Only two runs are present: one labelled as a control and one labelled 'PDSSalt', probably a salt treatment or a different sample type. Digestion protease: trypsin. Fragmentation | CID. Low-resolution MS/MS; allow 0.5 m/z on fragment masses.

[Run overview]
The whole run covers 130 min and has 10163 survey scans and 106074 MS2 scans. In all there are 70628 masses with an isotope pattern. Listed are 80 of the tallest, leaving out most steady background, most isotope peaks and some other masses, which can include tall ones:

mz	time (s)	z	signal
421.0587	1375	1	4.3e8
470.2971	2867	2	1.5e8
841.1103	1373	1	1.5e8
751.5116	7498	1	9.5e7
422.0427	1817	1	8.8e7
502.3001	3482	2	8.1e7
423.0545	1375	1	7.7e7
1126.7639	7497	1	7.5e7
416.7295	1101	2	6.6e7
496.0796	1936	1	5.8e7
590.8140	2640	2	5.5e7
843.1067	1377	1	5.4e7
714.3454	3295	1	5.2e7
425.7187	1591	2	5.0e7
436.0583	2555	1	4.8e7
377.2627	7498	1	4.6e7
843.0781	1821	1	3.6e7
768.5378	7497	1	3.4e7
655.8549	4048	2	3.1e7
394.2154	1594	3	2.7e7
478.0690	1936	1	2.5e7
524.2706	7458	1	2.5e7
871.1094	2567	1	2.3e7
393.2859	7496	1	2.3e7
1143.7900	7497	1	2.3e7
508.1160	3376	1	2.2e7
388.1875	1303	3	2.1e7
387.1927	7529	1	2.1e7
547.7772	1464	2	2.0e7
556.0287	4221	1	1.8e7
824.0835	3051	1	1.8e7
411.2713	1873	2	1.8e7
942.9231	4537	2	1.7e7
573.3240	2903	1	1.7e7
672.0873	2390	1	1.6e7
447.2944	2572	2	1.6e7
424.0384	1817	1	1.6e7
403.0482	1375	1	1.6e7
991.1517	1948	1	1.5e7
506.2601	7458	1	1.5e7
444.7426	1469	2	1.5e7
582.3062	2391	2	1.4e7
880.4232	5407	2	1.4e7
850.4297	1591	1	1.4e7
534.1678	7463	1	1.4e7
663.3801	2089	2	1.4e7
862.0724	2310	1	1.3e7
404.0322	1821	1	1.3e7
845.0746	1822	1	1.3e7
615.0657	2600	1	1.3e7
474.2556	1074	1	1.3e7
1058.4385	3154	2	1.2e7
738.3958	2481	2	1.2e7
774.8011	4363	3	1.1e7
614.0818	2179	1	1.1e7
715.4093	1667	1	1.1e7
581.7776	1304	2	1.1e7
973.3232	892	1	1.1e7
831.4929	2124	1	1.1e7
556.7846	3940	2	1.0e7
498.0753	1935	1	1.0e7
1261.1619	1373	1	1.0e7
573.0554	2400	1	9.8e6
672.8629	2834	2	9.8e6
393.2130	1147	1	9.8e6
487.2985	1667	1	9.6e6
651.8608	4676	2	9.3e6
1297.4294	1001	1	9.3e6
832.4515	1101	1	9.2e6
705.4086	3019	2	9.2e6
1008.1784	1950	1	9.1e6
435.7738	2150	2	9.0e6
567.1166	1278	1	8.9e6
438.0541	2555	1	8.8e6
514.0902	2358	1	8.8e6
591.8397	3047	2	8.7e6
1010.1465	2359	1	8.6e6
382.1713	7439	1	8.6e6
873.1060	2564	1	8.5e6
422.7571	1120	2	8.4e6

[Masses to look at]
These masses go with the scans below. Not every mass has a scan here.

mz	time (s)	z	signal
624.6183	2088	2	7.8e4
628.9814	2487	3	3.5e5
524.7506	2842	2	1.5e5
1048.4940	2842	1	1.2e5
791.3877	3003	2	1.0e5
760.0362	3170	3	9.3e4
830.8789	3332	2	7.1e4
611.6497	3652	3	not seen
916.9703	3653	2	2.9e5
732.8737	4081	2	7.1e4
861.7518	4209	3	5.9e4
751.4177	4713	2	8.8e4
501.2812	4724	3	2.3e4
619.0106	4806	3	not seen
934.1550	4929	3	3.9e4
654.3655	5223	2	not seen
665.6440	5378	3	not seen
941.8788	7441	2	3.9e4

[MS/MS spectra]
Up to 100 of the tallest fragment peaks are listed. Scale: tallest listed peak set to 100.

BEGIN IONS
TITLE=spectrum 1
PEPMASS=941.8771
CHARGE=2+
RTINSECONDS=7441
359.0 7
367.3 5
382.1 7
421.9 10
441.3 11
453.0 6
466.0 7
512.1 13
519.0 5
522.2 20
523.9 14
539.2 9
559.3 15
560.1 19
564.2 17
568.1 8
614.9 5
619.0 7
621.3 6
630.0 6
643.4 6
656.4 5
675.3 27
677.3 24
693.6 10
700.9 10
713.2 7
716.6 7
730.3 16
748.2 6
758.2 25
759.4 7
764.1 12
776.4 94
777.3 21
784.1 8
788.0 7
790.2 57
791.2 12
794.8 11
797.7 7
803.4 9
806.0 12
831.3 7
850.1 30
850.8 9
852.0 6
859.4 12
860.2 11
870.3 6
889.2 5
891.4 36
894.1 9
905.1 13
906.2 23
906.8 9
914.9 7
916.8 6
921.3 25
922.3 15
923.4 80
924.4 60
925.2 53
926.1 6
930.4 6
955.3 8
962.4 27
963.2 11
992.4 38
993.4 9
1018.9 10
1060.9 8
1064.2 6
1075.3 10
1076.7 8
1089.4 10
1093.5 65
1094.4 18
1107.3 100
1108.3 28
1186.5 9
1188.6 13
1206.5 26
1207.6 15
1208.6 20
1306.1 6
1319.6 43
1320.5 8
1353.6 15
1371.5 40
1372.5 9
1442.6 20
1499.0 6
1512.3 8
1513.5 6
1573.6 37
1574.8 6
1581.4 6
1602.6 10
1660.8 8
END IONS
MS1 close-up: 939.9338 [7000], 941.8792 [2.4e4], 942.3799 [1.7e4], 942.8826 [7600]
ID: DDADFLVDAMDYAMSGF - 99%
Assignments: 441.3 y4; 512.1 y5; 564.2 b5; 675.3 y6; 677.3 b6; 748.2 a7; 758.2 b7-H2O; 776.4 b7; 777.3 b7 M+1; 790.2 y7; 791.2 y7 M+1; 891.4 b8; 921.3 y8; 922.3 y8 M+1; 962.4 b9; 992.4 y9; 993.4 y9 M+1; 1075.3 b10-H2O; 1089.4 y10-H2O; 1093.5 b10; 1094.4 b10 M+1; 1107.3 y10; 1108.3 y10 M+1; 1206.5 y11; 1207.6 y11 M+1; 1208.6 b11; 1319.6 y12; 1320.5 y12 M+1; 1353.6 b12-H2O; 1371.5 b12; 1372.5 b12 M+1; 1442.6 b13; 1573.6 b14; 1574.8 b14 M+1; 1660.8 b15

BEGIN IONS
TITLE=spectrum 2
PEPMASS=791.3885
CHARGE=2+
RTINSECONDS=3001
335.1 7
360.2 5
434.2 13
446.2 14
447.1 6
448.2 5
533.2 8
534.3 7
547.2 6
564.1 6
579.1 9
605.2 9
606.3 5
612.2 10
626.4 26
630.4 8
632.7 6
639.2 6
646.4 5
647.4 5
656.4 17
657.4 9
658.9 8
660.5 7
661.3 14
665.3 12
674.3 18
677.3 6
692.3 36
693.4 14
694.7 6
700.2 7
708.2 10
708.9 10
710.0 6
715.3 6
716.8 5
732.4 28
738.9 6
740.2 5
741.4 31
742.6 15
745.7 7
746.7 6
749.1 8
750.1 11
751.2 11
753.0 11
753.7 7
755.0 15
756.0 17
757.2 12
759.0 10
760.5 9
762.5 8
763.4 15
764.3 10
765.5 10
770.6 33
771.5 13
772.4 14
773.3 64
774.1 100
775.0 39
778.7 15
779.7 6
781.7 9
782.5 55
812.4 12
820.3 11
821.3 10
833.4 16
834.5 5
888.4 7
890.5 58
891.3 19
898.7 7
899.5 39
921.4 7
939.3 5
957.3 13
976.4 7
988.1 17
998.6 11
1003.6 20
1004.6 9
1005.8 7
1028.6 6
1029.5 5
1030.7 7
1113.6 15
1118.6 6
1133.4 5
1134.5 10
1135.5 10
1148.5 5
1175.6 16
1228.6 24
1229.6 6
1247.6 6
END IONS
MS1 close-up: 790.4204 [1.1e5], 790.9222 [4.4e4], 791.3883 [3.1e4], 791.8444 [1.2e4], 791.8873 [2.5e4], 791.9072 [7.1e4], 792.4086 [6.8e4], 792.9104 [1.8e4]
ID: FSTAGDIGTANIVC(cam)R - 99%
Assignments: 335.1 y2; 434.2 y3; 446.2 b5-H2O; 547.2 y4; 579.1 b6; 661.3 y5; 674.3 b7-H2O or y13(2+); 692.3 b7; 693.4 b7 M+1; 715.3 y6-NH3; 732.4 y6; 782.5 prec-H2O(2+); 833.4 y7; 834.5 y7 M+1; 890.5 y8; 891.3 y8 M+1; 921.4 b10; 1003.6 y9; 1004.6 y9 M+1; 1118.6 y10; 1148.5 b12; 1175.6 y11; 1228.6 y12-H2O; 1247.6 b13

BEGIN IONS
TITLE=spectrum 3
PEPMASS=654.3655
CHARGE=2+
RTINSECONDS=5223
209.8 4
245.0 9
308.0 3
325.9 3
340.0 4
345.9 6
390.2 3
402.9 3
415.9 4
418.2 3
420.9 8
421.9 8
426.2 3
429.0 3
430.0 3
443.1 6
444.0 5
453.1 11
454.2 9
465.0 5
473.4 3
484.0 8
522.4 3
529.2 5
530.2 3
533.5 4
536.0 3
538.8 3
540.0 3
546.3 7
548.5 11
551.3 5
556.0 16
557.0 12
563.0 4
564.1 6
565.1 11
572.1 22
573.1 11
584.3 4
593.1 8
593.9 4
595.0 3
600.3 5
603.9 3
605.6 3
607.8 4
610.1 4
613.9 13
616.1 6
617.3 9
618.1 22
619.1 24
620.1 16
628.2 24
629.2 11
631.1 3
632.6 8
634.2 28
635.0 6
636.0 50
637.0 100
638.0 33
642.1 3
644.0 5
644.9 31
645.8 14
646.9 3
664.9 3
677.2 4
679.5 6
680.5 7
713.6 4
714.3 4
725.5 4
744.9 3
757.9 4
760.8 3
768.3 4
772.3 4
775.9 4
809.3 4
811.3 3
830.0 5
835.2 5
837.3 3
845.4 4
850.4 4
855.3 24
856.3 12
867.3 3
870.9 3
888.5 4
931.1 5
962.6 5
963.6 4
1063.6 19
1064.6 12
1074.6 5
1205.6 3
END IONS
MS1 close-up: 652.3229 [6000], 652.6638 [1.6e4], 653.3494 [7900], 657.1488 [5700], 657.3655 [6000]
ID: IILLPEPWTPE - 50%
Assignments: 245.0 y2; 453.1 b4; 644.9 prec-H2O(2+); 679.5 b6; 837.3 y7-H2O; 855.3 y7; 856.3 y7 M+1; 962.6 b8; 1063.6 b9; 1064.6 b9 M+1

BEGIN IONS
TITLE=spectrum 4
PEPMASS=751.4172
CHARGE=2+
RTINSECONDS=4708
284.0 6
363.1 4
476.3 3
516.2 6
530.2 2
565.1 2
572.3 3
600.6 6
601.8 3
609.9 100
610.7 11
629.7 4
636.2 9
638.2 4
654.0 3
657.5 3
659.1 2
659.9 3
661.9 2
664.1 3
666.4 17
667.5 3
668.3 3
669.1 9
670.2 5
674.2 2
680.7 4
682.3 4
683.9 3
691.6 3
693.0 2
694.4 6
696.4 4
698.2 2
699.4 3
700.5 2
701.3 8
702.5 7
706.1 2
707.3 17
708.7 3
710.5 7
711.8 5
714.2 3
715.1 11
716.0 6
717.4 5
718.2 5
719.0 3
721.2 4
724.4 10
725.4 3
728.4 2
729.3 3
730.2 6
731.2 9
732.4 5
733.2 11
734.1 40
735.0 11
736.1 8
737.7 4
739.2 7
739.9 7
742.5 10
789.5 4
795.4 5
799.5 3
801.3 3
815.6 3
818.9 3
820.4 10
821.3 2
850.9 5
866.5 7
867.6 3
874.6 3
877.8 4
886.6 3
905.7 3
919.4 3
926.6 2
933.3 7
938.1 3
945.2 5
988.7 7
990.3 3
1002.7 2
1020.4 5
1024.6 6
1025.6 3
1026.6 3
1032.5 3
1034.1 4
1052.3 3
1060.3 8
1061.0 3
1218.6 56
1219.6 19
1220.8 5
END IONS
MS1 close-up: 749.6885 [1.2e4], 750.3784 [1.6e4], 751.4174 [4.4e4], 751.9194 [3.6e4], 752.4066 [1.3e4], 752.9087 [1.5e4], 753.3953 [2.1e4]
ID: GLIPSTILAC(cam)LESK - 99%
Assignments: 284.0 b3; 476.3 y4; 609.9 y11(2+); 636.2 y5; 666.4 y12(2+); 682.3 b7; 707.3 y6; 742.5 prec-H2O(2+); 795.4 b8; 820.4 y7; 821.3 y7 M+1; 866.5 b9; 867.6 b9 M+1; 1026.6 b10; 1218.6 y11; 1219.6 y11 M+1

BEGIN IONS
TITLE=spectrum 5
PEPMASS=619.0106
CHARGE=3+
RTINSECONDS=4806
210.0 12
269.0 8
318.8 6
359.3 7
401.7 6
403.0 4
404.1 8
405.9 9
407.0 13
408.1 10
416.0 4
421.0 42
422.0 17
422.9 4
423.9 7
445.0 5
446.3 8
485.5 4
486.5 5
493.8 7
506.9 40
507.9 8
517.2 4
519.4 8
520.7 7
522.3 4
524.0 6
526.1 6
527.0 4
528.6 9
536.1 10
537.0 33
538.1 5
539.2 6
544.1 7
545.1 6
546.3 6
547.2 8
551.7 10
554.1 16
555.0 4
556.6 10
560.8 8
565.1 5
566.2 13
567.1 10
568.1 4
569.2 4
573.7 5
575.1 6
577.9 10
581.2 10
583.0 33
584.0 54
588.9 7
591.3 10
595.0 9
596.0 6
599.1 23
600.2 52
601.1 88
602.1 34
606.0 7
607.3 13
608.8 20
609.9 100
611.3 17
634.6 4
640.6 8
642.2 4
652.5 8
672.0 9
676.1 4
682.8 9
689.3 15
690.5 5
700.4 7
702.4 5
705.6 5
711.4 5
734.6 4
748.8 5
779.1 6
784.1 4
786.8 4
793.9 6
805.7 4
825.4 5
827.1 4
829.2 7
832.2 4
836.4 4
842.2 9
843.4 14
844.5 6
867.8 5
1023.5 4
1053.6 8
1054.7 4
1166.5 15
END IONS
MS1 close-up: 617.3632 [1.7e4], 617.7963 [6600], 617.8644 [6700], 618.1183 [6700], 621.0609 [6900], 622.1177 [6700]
ID: GLLTDETLPLLNESALR - 90%
Assignments: 359.3 y3; 446.3 y4; 506.9 y9(2+); 584.0 b11(2+); 611.3 b6-H2O; 689.3 y6; 843.4 b8; 844.5 b8 M+1; 1053.6 b10; 1054.7 b10 M+1; 1166.5 b11

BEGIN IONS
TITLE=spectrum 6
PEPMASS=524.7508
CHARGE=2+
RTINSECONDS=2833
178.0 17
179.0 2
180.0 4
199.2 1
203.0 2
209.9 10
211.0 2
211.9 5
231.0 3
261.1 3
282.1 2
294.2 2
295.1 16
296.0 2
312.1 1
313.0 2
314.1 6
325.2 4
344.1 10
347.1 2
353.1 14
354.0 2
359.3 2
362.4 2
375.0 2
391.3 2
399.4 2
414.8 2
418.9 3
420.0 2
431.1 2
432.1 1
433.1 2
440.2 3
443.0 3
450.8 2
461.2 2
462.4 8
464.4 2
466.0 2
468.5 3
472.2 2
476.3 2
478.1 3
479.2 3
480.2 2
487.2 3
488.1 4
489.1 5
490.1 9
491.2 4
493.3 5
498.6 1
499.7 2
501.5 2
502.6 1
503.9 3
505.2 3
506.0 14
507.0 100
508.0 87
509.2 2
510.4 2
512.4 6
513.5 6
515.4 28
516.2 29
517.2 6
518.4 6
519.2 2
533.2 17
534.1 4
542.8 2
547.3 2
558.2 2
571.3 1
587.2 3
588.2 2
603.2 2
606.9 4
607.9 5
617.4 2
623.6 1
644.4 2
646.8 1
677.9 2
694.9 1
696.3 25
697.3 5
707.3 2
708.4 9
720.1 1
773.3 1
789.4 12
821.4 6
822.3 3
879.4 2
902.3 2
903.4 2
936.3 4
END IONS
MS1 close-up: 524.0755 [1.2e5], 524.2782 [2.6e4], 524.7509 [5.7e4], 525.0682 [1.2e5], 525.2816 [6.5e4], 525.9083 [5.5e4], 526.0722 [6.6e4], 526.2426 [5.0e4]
ID: (pyro)-QLGAYADAEK - 99%
Assignments: 282.1 b3; 325.2 a4; 353.1 b4; 354.0 b4 M+1; 533.2 y5; 534.1 y5 M+1; 587.2 b6; 696.3 y6; 697.3 y6 M+1

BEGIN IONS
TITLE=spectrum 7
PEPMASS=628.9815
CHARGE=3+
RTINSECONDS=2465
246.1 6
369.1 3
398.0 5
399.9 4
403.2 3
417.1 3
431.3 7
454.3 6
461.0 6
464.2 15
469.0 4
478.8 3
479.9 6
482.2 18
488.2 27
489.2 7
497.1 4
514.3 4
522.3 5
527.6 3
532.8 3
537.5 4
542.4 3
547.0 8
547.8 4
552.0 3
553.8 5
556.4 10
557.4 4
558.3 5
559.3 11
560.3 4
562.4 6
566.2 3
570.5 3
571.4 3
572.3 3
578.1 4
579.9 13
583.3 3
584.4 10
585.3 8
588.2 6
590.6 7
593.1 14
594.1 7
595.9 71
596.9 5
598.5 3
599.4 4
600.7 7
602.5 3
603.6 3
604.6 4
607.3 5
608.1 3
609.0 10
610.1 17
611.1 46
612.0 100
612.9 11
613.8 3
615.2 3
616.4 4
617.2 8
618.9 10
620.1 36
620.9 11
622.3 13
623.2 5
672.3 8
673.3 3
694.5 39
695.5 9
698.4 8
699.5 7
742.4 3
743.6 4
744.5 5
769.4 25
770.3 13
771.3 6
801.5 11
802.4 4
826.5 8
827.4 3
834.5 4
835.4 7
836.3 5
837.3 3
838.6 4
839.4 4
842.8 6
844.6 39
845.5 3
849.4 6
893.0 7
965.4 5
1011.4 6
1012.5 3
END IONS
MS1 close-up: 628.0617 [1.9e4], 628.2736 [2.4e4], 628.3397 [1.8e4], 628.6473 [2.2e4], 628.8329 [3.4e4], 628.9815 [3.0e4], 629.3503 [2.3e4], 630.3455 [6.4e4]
ID: VPSNVPALADDC(cam)DNLRK at M+1 - 65%
Assignments: 595.9 y16(3+); 611.1 b12-H2O(2+); 620.1 b12(2+); 694.5 y12(2+); 844.6 y15(2+); 849.4 b9

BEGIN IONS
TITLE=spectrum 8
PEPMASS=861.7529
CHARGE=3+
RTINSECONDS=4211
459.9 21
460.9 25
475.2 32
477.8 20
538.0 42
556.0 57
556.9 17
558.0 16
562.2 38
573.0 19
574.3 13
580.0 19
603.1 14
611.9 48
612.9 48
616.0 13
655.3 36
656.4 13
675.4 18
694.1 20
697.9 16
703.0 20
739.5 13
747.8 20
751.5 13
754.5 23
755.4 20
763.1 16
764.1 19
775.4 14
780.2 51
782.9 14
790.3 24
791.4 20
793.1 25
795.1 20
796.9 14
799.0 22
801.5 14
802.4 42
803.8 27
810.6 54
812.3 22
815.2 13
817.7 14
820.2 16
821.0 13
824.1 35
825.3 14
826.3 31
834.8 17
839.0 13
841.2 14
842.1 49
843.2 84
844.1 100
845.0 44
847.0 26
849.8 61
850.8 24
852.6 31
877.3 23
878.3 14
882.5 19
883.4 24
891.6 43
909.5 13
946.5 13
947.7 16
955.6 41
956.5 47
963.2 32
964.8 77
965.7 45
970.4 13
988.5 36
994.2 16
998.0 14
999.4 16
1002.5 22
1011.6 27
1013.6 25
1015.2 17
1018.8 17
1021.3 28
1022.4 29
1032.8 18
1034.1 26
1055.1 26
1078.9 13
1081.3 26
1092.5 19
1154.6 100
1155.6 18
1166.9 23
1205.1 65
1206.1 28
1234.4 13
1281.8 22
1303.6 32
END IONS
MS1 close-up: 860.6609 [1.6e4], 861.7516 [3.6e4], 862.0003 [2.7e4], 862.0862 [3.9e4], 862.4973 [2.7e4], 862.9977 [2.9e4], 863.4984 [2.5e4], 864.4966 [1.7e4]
ID: VAEELIFGESEVTSGASSDLSQATR - 99%
Assignments: 475.2 y4; 562.2 y5; 655.3 b6; 656.4 b6 M+1; 675.4 y6; 703.0 b13(2+); 790.3 y7; 802.4 b7; 810.6 b16(2+); 877.3 y8; 878.3 y8 M+1; 891.6 y18(2+); 964.8 y19(2+); 988.5 b9; 1011.6 b20(2+); 1055.1 b21(2+); 1092.5 y11; 1154.6 b23(2+); 1205.1 b24(2+); 1303.6 b12

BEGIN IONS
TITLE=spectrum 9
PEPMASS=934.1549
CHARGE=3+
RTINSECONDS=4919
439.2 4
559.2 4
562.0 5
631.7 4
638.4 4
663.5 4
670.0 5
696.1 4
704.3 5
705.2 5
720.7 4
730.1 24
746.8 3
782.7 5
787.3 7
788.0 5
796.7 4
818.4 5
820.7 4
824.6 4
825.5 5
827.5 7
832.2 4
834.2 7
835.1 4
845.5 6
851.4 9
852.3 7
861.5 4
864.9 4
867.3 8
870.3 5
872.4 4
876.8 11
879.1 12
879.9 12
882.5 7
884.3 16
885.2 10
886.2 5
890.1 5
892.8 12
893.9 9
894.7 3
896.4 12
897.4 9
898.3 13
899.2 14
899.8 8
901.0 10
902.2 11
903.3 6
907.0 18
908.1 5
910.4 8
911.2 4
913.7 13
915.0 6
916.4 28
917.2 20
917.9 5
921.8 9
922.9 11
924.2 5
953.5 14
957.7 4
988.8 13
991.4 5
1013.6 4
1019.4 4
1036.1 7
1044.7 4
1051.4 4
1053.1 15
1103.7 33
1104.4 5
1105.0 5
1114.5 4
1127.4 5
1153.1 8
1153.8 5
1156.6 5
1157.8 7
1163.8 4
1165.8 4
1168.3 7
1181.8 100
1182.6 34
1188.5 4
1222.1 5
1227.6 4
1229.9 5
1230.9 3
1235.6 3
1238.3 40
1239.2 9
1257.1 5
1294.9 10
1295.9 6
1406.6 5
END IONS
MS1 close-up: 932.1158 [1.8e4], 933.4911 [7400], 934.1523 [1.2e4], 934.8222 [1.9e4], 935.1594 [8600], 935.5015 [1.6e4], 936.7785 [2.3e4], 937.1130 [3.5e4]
ID: DPILGVTEAFLADPSPDKVNVGVGAYR - 99%
Assignments: 439.2 b4; 730.1 y14(2+); 825.5 b8; 879.9 y17(2+); 896.4 b9; 916.4 y9-H2O; 953.5 y18(2+); 988.8 y19(2+); 1053.1 y20(2+); 1103.7 y21(2+); 1156.6 b11; 1181.8 y23(2+); 1227.6 b12; 1238.3 y24(2+); 1294.9 y25(2+)

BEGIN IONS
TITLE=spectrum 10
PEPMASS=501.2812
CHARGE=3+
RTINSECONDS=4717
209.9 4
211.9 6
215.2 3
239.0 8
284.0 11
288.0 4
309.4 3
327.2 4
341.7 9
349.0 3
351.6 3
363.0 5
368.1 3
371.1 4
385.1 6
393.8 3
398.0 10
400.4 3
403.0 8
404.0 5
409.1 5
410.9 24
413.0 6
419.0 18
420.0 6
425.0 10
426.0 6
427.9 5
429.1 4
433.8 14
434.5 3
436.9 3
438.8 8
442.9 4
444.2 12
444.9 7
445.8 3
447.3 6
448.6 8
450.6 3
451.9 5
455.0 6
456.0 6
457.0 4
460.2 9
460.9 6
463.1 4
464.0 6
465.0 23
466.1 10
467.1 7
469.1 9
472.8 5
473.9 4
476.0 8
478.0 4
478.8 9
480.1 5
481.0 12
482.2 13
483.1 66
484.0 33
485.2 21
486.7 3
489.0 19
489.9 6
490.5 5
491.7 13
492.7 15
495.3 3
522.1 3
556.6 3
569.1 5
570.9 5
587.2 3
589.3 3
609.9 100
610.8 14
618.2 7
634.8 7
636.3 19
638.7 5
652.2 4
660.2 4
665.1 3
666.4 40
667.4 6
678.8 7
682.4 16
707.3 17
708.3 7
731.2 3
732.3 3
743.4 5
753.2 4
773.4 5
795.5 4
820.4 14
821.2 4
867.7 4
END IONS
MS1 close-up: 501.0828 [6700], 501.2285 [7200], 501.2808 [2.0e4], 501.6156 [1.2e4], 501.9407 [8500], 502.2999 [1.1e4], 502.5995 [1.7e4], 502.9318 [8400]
Same neutral mass as scan 4, at another charge and at about the same time. Shared peaks include that scan's b7, b8, y5, y6, y7, y11(2+) and y12(2+).
ID: GLIPSTILAC(cam)LESK - 99%
Assignments: 341.7 b7(2+); 410.9 y7(2+); 425.0 b9-H2O(2+); 433.8 b9(2+); 609.9 y11(2+); 636.3 y5; 666.4 y12(2+); 682.4 b7; 707.3 y6; 708.3 y6 M+1; 795.5 b8; 820.4 y7; 821.2 y7 M+1

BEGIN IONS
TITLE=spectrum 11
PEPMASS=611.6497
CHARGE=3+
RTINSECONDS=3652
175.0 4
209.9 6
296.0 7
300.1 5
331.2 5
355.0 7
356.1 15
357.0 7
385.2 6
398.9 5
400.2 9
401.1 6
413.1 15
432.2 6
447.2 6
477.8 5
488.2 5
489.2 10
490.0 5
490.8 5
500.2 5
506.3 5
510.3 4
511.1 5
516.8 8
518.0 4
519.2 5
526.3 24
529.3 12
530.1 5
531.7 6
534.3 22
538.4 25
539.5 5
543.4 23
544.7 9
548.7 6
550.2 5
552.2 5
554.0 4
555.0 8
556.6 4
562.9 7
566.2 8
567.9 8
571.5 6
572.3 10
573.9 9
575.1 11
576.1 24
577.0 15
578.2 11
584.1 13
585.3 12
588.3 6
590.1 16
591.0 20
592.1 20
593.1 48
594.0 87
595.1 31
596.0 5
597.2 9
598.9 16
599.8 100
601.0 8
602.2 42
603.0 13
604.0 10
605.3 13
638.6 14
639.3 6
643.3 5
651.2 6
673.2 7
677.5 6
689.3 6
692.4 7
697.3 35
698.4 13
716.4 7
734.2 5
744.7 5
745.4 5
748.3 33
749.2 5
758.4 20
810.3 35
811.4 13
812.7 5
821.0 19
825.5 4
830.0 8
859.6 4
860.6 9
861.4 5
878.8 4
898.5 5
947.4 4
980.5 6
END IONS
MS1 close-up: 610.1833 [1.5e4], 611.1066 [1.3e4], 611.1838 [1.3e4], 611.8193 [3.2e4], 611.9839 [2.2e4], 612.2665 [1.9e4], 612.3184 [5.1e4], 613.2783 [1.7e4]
ID: GGTDSAIGVTLLGSDGTGVR - 90%
Assignments: 175.0 y1; 400.2 b5-H2O; 432.2 y4; 489.2 y5 or b6; 534.3 b12-H2O(2+); 538.4 y11(2+); 543.4 b12(2+); 602.2 b7; 748.3 y8; 749.2 y8 M+1; 758.4 b9; 821.0 b19-H2O(2+); 830.0 b19(2+)

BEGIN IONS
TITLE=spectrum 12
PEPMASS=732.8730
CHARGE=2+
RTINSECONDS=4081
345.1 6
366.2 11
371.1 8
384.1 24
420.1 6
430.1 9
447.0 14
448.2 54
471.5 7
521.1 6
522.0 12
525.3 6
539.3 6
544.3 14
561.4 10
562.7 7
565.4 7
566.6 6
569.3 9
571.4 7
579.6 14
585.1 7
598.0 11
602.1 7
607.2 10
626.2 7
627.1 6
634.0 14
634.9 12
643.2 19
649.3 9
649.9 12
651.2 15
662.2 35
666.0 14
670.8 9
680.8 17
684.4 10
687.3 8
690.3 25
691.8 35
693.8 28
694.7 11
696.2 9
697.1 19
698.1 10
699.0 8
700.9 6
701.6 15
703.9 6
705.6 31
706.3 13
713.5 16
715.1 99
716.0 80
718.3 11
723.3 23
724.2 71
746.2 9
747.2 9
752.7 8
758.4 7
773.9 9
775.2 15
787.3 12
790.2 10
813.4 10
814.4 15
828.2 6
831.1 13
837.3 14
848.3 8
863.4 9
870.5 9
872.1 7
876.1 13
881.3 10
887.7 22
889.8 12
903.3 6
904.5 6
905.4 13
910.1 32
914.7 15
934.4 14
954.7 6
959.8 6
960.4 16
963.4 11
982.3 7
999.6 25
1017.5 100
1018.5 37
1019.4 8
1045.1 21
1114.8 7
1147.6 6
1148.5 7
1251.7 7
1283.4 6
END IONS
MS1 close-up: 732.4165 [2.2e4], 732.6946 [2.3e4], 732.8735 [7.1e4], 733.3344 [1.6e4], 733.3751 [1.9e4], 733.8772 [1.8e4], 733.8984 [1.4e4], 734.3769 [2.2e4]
ID: FGLEGGETLIPGM(ox)K - 98%
Assignments: 448.2 y4; 561.4 y5 or b6; 690.3 b7; 724.2 prec-H2O(2+); 758.4 y7-NH3; 1017.5 b10; 1018.5 y10; 1019.4 y10 M+1; 1147.6 y11

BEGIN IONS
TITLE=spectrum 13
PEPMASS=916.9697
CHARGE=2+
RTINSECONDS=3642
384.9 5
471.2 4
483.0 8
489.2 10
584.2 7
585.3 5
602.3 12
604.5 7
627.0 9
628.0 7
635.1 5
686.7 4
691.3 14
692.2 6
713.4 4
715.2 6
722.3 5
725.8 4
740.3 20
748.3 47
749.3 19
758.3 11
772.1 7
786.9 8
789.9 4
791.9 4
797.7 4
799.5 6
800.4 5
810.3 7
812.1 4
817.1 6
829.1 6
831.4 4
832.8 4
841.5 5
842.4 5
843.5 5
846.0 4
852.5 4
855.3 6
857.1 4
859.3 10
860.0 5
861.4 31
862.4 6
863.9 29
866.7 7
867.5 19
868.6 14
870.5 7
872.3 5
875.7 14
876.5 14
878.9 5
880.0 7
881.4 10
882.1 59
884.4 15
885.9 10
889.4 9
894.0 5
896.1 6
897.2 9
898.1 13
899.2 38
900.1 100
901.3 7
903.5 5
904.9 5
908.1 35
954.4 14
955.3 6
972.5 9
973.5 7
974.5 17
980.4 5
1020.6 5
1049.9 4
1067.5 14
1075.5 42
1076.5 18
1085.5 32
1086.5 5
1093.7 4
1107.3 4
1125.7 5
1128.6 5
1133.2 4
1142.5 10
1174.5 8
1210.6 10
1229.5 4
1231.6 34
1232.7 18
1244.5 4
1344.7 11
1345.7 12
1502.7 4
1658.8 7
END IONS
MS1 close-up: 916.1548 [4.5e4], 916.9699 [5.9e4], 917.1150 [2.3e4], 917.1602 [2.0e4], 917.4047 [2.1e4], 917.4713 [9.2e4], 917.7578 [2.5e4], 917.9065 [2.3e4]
Same neutral mass as scan 11, in a different charge state and at about the same time. Shared peaks include that scan's b7, b9 and y8.
ID: GGTDSAIGVTLLGSDGTGVR - 99%
Assignments: 489.2 y5 or b6; 584.2 b7-H2O; 602.3 b7; 691.3 y7; 692.2 y7 M+1; 740.3 b9-H2O; 748.3 y8; 749.3 y8 M+1; 758.3 b9; 831.4 a10; 859.3 b10; 861.4 y9; 862.4 y9 M+1; 908.1 prec-H2O(2+); 954.4 b11-H2O; 955.3 b11-H2O M+1; 972.5 b11; 974.5 y10; 1067.5 b12-H2O; 1075.5 y11; 1076.5 y11 M+1; 1085.5 b12; 1086.5 b12 M+1; 1142.5 b13; 1229.5 b14; 1231.6 y13; 1232.7 y13 M+1; 1344.7 b15 or y14; 1502.7 b17; 1658.8 b19

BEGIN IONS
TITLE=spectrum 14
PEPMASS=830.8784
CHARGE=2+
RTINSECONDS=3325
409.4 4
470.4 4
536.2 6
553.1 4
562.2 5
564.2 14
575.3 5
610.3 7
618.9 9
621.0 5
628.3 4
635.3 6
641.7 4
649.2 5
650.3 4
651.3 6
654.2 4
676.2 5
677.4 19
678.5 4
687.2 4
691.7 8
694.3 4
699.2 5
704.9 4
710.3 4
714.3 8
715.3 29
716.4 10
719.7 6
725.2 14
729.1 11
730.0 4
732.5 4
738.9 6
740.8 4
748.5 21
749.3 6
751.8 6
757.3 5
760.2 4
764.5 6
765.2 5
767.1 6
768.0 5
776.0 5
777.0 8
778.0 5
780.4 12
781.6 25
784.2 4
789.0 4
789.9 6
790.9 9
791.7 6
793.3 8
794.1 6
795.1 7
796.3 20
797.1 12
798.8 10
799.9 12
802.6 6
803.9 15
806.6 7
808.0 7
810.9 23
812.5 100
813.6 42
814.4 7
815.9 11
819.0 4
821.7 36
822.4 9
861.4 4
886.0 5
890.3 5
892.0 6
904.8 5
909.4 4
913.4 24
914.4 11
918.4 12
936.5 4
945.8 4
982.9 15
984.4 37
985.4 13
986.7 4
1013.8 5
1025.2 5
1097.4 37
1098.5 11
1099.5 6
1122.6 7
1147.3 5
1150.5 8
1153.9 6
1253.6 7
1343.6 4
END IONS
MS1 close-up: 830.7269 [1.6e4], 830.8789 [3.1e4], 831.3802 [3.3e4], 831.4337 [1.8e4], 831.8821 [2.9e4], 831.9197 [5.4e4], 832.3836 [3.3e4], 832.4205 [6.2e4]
ID: MFEGVIATSYNEGDK - 99%
Assignments: 536.2 a5; 562.2 y5; 564.2 b5; 677.4 b6; 678.5 b6 M+1; 725.2 y6; 748.5 b7; 812.5 y7; 813.6 y7 M+1; 821.7 prec-H2O(2+); 913.4 y8; 914.4 y8 M+1; 918.4 b9-H2O; 936.5 b9; 984.4 y9; 985.4 y9 M+1; 1097.4 y10; 1098.5 y10 M+1; 1253.6 y12

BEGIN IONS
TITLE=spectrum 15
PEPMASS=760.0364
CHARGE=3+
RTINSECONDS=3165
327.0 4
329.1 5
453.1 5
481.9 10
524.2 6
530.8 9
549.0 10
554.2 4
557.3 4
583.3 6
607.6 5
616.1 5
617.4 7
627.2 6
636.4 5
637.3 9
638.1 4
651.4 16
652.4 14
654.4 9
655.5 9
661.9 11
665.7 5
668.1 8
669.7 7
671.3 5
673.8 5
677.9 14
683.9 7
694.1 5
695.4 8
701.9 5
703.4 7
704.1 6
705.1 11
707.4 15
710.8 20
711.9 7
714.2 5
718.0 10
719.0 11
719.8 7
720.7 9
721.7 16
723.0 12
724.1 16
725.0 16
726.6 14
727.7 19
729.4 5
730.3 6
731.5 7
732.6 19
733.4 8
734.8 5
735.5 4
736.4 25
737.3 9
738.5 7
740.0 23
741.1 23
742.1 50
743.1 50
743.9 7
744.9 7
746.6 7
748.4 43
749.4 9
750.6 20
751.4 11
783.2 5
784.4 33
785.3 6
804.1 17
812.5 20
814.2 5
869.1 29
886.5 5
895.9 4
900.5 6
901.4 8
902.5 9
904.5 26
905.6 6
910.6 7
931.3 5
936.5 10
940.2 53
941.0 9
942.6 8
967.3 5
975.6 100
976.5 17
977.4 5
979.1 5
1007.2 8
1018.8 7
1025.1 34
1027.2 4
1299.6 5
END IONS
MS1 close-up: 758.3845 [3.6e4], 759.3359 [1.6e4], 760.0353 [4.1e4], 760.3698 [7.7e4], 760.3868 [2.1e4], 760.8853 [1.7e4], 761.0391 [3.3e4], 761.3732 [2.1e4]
ID: TGAVAAALQSTDDDPVDPHLER - 99%
Assignments: 329.1 b4; 481.9 y8(2+); 554.2 y4; 637.3 b8-H2O; 638.1 b8-H2O M+1; 651.4 y5; 654.4 y11(2+); 705.1 y12(2+); 707.4 b15(2+) or y20(3+); 726.6 y21(3+); 748.4 y13(2+); 812.5 y14(2+); 869.1 y15(2+); 904.5 y16(2+); 940.2 y17(2+); 975.6 y18(2+); 1025.1 y19(2+)

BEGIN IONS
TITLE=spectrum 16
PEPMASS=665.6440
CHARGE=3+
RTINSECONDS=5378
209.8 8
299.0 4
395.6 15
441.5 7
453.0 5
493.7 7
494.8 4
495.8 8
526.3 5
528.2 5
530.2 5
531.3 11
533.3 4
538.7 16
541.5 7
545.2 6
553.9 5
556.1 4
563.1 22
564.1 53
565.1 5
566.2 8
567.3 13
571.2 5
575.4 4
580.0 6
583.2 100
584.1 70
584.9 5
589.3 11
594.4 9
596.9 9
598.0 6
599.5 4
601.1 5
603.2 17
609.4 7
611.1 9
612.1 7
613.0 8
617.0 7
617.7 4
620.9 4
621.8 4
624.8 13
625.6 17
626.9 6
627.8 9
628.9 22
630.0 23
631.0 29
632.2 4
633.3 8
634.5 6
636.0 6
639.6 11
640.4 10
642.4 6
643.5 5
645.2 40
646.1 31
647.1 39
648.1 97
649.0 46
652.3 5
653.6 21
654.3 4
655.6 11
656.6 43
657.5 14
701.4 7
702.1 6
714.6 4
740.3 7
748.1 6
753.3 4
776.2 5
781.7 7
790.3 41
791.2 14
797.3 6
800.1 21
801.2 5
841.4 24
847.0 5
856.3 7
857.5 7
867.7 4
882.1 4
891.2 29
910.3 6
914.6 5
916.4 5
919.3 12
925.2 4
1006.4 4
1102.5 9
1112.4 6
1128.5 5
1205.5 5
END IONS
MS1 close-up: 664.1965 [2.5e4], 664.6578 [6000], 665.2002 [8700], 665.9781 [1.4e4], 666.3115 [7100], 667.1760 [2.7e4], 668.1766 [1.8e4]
ID: DVVSFLSWAAEPEMEER - 90%
Assignments: 395.6 y6(2+); 495.8 y8(2+); 531.3 y9(2+); 538.7 b10(2+); 564.1 y4; 565.1 y4 M+1; 594.4 b11-H2O(2+); 603.2 b11(2+); 633.3 a6; 790.3 y6; 791.2 y6 M+1; 841.4 y14(2+); 891.2 y15(2+); 919.3 y7; 1205.5 b11

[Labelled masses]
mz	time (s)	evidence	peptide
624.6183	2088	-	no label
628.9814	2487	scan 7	VPSNVPALADDC(cam)DNLRK at M+1 (uncertain)
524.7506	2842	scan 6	(pyro)-QLGAYADAEK
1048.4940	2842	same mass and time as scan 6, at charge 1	(pyro)-QLGAYADAEK
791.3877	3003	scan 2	FSTAGDIGTANIVC(cam)R
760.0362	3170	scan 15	TGAVAAALQSTDDDPVDPHLER
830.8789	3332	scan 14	MFEGVIATSYNEGDK
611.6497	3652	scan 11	GGTDSAIGVTLLGSDGTGVR
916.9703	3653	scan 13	GGTDSAIGVTLLGSDGTGVR
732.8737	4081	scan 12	FGLEGGETLIPGM(ox)K
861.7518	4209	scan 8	VAEELIFGESEVTSGASSDLSQATR
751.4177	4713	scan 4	GLIPSTILAC(cam)LESK
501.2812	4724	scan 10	GLIPSTILAC(cam)LESK
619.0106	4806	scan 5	GLLTDETLPLLNESALR
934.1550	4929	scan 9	DPILGVTEAFLADPSPDKVNVGVGAYR
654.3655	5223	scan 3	IILLPEPWTPE (uncertain)
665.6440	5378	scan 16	DVVSFLSWAAEPEMEER
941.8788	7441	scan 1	DDADFLVDAMDYAMSGF